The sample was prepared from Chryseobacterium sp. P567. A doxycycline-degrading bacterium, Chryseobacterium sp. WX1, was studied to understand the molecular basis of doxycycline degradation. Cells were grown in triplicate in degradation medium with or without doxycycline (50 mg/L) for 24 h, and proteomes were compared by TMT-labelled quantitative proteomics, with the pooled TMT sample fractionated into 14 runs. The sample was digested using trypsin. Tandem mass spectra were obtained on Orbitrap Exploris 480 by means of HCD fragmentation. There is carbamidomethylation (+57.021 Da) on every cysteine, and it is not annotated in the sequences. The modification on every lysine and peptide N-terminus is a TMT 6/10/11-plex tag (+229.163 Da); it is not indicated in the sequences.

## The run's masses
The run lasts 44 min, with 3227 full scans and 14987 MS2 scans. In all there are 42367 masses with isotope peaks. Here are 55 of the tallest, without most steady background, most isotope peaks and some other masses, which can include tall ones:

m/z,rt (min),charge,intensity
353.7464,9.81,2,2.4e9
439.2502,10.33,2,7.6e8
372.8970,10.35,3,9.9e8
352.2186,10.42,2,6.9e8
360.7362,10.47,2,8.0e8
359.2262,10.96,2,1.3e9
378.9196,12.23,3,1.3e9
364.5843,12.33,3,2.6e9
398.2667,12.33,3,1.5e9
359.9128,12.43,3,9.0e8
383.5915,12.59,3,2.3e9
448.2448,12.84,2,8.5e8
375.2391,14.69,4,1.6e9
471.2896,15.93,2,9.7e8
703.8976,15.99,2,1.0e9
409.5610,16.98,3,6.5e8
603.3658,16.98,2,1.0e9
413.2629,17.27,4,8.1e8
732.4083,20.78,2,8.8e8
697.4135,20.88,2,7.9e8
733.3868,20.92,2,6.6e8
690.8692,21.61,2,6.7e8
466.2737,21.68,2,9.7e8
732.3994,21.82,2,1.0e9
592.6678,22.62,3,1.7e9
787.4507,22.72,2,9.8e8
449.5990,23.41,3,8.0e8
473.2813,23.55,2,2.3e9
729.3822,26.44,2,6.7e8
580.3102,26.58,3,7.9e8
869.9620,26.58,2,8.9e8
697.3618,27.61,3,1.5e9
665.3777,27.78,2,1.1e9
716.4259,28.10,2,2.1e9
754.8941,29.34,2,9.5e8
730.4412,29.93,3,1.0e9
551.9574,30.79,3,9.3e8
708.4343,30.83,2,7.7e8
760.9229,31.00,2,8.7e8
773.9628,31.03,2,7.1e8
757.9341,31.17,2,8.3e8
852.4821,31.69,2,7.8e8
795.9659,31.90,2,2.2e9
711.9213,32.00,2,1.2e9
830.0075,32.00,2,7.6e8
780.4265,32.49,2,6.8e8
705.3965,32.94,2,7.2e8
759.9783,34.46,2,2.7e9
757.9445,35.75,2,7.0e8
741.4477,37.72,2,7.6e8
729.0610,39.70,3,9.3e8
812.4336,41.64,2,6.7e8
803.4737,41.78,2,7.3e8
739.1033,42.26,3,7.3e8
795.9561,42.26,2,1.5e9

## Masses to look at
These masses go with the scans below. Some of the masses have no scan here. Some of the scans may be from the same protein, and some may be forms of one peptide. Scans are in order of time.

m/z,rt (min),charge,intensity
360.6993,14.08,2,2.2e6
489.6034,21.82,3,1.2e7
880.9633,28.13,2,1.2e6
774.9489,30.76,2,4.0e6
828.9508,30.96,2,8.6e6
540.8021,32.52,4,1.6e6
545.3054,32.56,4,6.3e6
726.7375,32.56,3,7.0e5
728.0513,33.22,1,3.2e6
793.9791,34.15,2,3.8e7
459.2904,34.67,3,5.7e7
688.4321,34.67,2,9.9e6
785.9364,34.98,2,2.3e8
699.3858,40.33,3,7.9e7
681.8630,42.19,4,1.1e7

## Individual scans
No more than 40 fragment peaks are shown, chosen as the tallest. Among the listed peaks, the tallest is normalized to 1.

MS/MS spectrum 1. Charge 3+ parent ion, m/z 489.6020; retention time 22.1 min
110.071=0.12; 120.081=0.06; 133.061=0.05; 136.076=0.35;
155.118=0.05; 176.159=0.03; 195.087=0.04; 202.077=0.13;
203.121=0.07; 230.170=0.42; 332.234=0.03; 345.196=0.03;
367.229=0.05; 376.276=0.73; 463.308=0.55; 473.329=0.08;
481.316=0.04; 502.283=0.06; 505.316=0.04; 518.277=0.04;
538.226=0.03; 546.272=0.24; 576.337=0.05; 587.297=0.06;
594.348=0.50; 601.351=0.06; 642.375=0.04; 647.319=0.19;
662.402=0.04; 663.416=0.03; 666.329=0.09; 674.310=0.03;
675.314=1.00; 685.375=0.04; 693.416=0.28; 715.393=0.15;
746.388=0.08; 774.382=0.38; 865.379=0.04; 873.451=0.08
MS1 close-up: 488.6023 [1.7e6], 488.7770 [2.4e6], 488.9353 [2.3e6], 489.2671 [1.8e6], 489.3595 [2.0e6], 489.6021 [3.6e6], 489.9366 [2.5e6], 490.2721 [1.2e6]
Suggested sequence: DSNEVVMSK
Estimated probability: 99%
Source protein: Nicotinate phosphoribosyltransferase (pncB, A0A411DNK0, Chryseobacterium indologenes)
Explained peaks: 230.17: intact tag, 345.20: b1+, 376.28: y1+, 463.31: y2+, 518.28: a3+, 546.27: b3+, 576.34: y3-H2O+, 594.35: y3+, 647.32: a4+, 675.31: b4+, 693.42: y4+, 746.39: a5+, 774.38: b5+, 873.45: b6+

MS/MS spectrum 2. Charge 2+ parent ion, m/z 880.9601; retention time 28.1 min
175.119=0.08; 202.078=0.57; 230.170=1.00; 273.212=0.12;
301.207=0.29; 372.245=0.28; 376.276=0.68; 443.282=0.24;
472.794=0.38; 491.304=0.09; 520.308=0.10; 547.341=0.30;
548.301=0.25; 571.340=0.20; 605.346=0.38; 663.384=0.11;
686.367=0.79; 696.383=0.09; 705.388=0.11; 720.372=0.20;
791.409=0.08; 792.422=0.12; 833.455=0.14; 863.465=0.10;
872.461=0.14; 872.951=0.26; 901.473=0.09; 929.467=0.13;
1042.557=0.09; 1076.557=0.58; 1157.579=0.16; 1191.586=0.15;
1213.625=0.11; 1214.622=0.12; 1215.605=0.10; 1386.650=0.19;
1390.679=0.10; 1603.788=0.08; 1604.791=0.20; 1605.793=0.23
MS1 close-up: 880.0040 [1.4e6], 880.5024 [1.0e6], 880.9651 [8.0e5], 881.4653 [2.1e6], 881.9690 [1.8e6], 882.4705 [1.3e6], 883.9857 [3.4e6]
Suggested sequence: FGNPPLDEN[Deamidated]GNK
Estimated probability: 30%
Other possibilities: something else, probability 70%
Source protein: Succinate dehydrogenase cytochrome b subunit (EG352_09915, A0AAD0YVY4, Chryseobacterium indologenes), if the peptide is right
Explained peaks: 230.17: intact tag, 376.28: y1+, 520.31: a3+, 547.34: y3+, 548.30: b3+, 791.41: y5+, 872.46: precursor-NH3++, 1213.63: y9+, 1214.62: y9+ 13C

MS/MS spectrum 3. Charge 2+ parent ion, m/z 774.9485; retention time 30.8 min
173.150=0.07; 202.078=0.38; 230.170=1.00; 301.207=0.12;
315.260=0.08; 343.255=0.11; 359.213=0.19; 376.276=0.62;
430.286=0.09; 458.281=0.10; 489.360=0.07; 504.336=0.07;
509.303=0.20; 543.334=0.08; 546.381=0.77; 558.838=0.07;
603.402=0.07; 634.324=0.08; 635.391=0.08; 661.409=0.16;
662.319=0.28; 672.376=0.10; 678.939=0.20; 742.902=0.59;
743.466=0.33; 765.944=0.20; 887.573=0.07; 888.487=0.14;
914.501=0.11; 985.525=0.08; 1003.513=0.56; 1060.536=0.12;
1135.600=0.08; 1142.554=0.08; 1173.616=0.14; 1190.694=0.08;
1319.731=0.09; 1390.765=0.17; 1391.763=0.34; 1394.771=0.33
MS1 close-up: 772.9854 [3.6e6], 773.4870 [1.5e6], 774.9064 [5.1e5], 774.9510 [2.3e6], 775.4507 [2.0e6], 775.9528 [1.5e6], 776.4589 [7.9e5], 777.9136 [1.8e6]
Suggested sequence: AIEELEASTK
Estimated probability: 99%
Source protein: a variant or close relative of Enoyl-CoA hydratase/isomerase family protein (EU348_20125, A0A411DSQ5, Chryseobacterium indologenes)
Explained peaks: 230.17: intact tag, 301.21: b1+, 376.28: y1+, 543.33: b3+, 635.39: y4+, 672.38: b4+, 765.94: precursor-H2O++, 914.50: b6+, 1135.60: y8+, 1173.62: b9+

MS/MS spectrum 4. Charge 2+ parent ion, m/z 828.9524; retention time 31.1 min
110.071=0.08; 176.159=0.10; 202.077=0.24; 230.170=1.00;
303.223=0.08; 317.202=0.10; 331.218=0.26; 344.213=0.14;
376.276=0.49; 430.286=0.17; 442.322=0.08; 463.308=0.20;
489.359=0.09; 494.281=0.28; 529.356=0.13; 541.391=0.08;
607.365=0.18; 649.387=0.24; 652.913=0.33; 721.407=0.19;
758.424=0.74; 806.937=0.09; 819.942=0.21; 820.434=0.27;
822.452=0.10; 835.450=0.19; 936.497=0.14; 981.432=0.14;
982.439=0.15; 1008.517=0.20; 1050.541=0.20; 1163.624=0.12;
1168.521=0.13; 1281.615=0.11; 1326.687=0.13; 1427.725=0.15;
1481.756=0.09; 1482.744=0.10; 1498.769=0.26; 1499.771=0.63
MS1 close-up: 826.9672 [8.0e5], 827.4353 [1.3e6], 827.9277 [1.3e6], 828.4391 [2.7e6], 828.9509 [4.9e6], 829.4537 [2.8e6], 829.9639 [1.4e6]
Suggested sequence: TYLNTGEWSK
Estimated probability: 99%
Source protein: a variant or close relative of RagB/SusD family nutrient uptake outer membrane protein (EG352_16800, A0AAD1DWK8, Chryseobacterium indologenes)
Explained peaks: 230.17: intact tag, 303.22: a1+, 331.22: b1+, 376.28: y1+, 463.31: y2+, 494.28: b2+, 607.37: b3+, 649.39: y3+, 721.41: b4+, 819.94: precursor-H2O++, 820.43: precursor-NH3++, 822.45: b5+, 835.45: y5+, 936.50: y6+, 1008.52: b7+, 1050.54: y7+, 1163.62: y8+, 1326.69: y9+

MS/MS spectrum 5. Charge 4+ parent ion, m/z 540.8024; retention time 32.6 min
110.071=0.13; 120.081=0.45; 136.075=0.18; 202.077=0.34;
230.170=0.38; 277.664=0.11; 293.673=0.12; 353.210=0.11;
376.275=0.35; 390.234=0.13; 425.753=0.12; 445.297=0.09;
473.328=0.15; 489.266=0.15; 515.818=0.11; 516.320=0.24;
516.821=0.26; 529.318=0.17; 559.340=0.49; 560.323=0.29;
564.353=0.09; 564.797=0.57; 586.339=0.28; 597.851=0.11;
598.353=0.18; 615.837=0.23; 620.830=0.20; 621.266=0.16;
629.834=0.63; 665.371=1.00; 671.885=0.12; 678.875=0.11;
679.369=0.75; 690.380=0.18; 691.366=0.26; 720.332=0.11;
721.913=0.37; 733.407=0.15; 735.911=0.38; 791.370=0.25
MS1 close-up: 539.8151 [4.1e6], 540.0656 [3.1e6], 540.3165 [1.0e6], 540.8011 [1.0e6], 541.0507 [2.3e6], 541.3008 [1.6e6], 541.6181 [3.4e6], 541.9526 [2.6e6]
Suggested sequence: LADYERPPSVLMNS[Dehydrated]K
Estimated probability: 90%
Source protein: a variant or close relative of S9 family peptidase (EU348_21520, A0A411DTD5, Chryseobacterium indologenes)
Explained peaks: 136.08: immonium Y, 230.17: intact tag, 376.28: y1+, 445.30: y2+, 489.27: b6++, 529.32: b3+, 559.34: y3+, 620.83: b9-H2O++, 629.83: b9++, 679.37: b10++, 690.38: y4+, 735.91: b11++

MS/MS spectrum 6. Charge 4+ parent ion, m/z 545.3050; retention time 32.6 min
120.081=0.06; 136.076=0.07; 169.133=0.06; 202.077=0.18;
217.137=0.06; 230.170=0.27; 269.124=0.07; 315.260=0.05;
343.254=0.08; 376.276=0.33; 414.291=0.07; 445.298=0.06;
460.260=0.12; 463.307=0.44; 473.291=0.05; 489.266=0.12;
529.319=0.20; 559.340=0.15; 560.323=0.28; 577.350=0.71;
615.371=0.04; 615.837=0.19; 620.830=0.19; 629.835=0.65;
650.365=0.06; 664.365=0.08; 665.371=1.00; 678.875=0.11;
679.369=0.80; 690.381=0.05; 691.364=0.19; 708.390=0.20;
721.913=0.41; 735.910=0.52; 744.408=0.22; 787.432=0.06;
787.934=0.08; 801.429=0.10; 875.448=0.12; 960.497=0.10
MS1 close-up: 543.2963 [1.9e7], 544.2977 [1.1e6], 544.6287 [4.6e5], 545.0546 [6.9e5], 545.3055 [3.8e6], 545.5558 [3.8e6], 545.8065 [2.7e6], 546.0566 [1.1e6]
Compared with scan 5, the neutral mass is about 18.01 Da heavier. Shared peaks include scan 5's b3+, b6++, b9++, b10++, b11++ and y1+. Shifted by that mass: that scan's y2+ to 463.31, y3+ to 577.35, y4+ to 708.39.
Suggested sequence: LADYERPPSVLMNSK
Estimated probability: 99%
Source protein: a variant or close relative of S9 family peptidase (EU348_21520, A0A411DTD5, Chryseobacterium indologenes)
Explained peaks: 136.08: immonium Y, 230.17: intact tag, 315.26: a1+, 343.25: b1+, 376.28: y1+, 414.29: b2+, 445.30: y2-H2O+, 463.31: y2+, 489.27: b6++, 529.32: b3+, 559.34: y3-H2O+, 560.32: y3-NH3+, 577.35: y3+, 620.83: b9-H2O++, 629.84: b9++, 679.37: b10++, 690.38: y4-H2O+, 691.36: y4-NH3+, 708.39: y4+, 735.91: b11++, 801.43: b12++, 960.50: b6-NH3+

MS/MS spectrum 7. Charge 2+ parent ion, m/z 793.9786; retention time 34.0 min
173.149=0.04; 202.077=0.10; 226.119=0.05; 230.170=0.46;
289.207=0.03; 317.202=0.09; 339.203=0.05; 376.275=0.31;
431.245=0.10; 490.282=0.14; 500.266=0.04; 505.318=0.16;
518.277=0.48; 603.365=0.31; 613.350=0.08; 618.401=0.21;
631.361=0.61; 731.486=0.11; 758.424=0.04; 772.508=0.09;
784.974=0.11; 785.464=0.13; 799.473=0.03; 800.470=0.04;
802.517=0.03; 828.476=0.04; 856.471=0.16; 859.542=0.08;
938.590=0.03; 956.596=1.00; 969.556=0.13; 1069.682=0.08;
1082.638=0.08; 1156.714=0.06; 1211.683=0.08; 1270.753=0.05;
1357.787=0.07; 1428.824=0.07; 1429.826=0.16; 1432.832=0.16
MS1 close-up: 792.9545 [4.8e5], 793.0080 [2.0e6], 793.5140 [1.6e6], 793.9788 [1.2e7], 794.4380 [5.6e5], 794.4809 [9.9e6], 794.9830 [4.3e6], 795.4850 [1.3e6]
Suggested sequence: SNSLPGAILEK
Estimated probability: 99%
Source protein: Enoyl-CoA hydratase/isomerase family protein (EU348_20125, A0A411DSQ5, Chryseobacterium indologenes)
Explained peaks: 226.12: internal PGA, 230.17: intact tag, 289.21: a1+, 317.20: b1+, 339.20: internal LPGA, 376.28: y1+, 431.25: b2+, 490.28: a3+, 500.27: b3-H2O+, 505.32: y2+, 518.28: b3+, 603.37: a4+, 613.35: b4-H2O+, 618.40: y3+, 631.36: b4+, 731.49: y4+, 784.97: precursor-H2O++, 785.46: precursor-NH3++, 802.52: y5+, 828.48: a7+, 856.47: b7+, 859.54: y6+, 938.59: y7-H2O+, 956.60: y7+, 969.56: b8+, 1069.68: y8+, 1082.64: b9+, 1156.71: y9+, 1211.68: b10+, 1270.75: y10+

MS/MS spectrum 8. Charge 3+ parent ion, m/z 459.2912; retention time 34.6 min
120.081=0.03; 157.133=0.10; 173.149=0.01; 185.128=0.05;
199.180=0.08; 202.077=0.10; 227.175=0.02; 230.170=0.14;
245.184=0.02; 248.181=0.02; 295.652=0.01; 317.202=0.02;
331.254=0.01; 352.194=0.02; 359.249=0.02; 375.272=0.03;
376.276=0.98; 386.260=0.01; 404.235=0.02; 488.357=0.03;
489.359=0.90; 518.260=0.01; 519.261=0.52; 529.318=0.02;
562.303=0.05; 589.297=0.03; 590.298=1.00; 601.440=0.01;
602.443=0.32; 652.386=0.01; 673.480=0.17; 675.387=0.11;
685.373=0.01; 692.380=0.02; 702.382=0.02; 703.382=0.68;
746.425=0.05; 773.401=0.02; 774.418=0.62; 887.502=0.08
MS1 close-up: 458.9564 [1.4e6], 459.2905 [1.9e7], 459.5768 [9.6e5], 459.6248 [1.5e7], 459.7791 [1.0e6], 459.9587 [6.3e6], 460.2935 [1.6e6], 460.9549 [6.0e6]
Suggested sequence: SSDALALIK
Estimated probability: 99%
Source protein: Enoyl-CoA hydratase/isomerase family protein (EU348_20125, A0A411DSQ5, Chryseobacterium indologenes)
Explained peaks: 157.13: internal AL-CO, 185.13: internal AL, 199.18: internal LI-CO, 227.18: internal LI, 230.17: intact tag, 245.18: y2++, 317.20: b1+, 359.25: y1-NH3+, 376.28: y1+, 404.24: b2+, 489.36: y2+, 519.26: b3+, 562.30: a4+, 590.30: b4+, 602.44: y3+, 673.48: y4+, 675.39: a5+, 685.37: b5-H2O+, 703.38: b5+, 746.43: a6+, 774.42: b6+, 887.50: b7+

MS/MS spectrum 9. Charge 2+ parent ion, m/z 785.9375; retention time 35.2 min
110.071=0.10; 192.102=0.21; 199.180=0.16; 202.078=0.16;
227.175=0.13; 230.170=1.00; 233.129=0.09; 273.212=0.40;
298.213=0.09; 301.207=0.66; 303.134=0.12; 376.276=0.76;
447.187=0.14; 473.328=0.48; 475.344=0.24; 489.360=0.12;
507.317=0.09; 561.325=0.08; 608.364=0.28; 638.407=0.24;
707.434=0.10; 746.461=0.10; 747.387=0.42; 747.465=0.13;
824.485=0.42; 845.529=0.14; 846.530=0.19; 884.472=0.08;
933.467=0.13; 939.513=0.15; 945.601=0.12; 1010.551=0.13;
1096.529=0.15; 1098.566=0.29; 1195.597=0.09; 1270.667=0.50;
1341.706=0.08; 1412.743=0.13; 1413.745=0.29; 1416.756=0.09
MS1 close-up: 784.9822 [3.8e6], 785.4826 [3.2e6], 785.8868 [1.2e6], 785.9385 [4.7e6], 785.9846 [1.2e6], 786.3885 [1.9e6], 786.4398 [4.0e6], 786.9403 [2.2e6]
Suggested sequence: APYADWYVK
Estimated probability: 99%
Source protein: Thioredoxin (AOB46_12285, A0A0N1KSF8, Chryseobacterium indologenes)
Explained peaks: 230.17: intact tag, 273.21: a1+, 301.21: b1+, 376.28: y1+, 447.19: internal PYAD, 475.34: y2+, 561.33: b3+, 638.41: y3+, 747.39: b5+, 824.49: y4+, 933.47: b6+, 939.51: y5+, 1010.55: y6+, 1096.53: b7+, 1195.60: b8+, 1270.67: y8+

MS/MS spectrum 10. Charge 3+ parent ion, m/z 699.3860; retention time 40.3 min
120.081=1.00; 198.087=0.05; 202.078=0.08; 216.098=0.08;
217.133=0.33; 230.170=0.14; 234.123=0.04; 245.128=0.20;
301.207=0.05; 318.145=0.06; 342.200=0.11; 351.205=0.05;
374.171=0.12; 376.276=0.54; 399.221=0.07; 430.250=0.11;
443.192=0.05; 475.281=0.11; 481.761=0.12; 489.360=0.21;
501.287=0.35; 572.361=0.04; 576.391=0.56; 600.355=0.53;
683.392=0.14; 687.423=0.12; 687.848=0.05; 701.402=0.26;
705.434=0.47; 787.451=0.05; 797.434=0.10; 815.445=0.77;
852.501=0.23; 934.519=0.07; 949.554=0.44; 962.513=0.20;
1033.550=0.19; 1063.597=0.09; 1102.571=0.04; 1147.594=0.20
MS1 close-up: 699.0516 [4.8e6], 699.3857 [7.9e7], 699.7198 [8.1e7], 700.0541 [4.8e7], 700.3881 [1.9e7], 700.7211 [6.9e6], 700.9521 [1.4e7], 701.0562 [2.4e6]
Suggested sequence: AEAVTNFANPFESIK
Estimated probability: 99%
Source protein: S9 family peptidase (EU348_21520, A0A411DTD5, Chryseobacterium indologenes)
Explained peaks: 120.08: immonium F, 198.09: internal TN-H2O, 216.10: internal TN, 217.13: internal PF-CO, 230.17: intact tag, 245.13: internal PF, 301.21: b1+, 374.17: internal PFE, 376.28: y1+, 430.25: b2+, 475.28: y6++, 489.36: y2+, 501.29: b3+, 572.36: a4+, 576.39: y3+, 600.36: b4+, 683.39: b5-H2O+, 687.42: y4-H2O+, 701.40: b5+, 705.43: y4+, 787.45: a6+, 797.43: b6-H2O+, 815.45: b6+, 852.50: y5+, 934.52: a7+, 949.55: y6+, 962.51: b7+, 1033.55: b8+, 1063.60: y7+, 1147.59: b9+

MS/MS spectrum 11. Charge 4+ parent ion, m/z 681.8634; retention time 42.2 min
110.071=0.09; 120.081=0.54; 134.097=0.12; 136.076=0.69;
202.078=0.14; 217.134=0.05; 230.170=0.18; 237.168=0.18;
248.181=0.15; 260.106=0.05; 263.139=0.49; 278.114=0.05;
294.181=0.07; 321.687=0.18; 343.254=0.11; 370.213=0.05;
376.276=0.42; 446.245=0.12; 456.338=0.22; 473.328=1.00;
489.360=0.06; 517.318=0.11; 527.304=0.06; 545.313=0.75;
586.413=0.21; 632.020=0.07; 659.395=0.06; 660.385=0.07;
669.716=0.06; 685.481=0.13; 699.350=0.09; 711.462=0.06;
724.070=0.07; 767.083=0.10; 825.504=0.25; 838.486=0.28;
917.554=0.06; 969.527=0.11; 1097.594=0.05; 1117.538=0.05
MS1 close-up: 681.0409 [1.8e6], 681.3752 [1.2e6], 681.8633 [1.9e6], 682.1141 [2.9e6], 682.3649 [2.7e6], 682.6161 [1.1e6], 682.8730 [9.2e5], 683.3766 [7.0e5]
Suggested sequence: ESVPPVMQENGFYNAFVLPK
Estimated probability: 75%
Other possibilities: ESVPPVMQENGFYNAFVIPK, probability 15%
Source protein: Murein L,D-transpeptidase (EU348_16700, A0A411DQU6, Chryseobacterium indologenes)
Explained peaks under the best match: 120.08: immonium F, 136.08: immonium Y, 230.17: intact tag, 237.17: y2++, 260.11: internal MQ, 278.11: internal YN, 294.18: internal VPP, 376.28: y1+, 446.25: b2+, 473.33: y2+, 517.32: a3+, 527.30: b3-H2O+, 545.31: b3+, 586.41: y3+, 685.48: y4+, 838.49: b6+, 969.53: b7+, 1097.59: b8+

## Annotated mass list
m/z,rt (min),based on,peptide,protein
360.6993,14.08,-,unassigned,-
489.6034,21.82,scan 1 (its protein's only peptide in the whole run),DSNEVVMSK,pncB (rests on one peptide)
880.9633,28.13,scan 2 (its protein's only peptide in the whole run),FGNPPLDEN[Deamidated]GNK (only a guess),"Succinate dehydrogenase cytochrome b subunit (A0AAD0YVY4), if the peptide is right (rests on one peptide)"
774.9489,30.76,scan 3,AIEELEASTK,a variant or close relative of Enoyl-CoA hydratase/isomerase family protein (A0A411DSQ5)
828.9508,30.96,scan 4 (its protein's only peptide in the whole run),TYLNTGEWSK,a variant or close relative of RagB/SusD family nutrient uptake outer membrane protein (A0AAD1DWK8) (rests on one peptide)
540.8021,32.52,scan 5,LADYERPPSVLMNS[Dehydrated]K,a variant or close relative of S9 family peptidase (A0A411DTD5)
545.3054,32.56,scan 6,LADYERPPSVLMNSK,a variant or close relative of S9 family peptidase (A0A411DTD5)
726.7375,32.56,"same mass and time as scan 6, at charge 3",LADYERPPSVLMNSK,a variant or close relative of S9 family peptidase (A0A411DTD5)
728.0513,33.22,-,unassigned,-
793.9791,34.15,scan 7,SNSLPGAILEK,Enoyl-CoA hydratase/isomerase family protein (A0A411DSQ5)
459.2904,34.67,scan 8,SSDALALIK,Enoyl-CoA hydratase/isomerase family protein (A0A411DSQ5)
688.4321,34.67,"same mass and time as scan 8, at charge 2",SSDALALIK,Enoyl-CoA hydratase/isomerase family protein (A0A411DSQ5)
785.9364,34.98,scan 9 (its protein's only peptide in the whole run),APYADWYVK,Thioredoxin (A0A0N1KSF8) (rests on one peptide)
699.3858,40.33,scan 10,AEAVTNFANPFESIK,S9 family peptidase (A0A411DTD5)
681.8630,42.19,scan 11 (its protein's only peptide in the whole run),ESVPPVMQENGFYNAFVLPK (I or L uncertain),"Murein L,D-transpeptidase (A0A411DQU6) (rests on one peptide)"

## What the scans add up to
- Scans 3, 7 and 8: 3 peptides of Enoyl-CoA hydratase/isomerase family protein (EU348_20125, A0A411DSQ5, Chryseobacterium indologenes) or of its close relatives.
- Scans 5, 6 and 10: 2 peptides of S9 family peptidase (EU348_21520, A0A411DTD5, Chryseobacterium indologenes) or of its close relatives.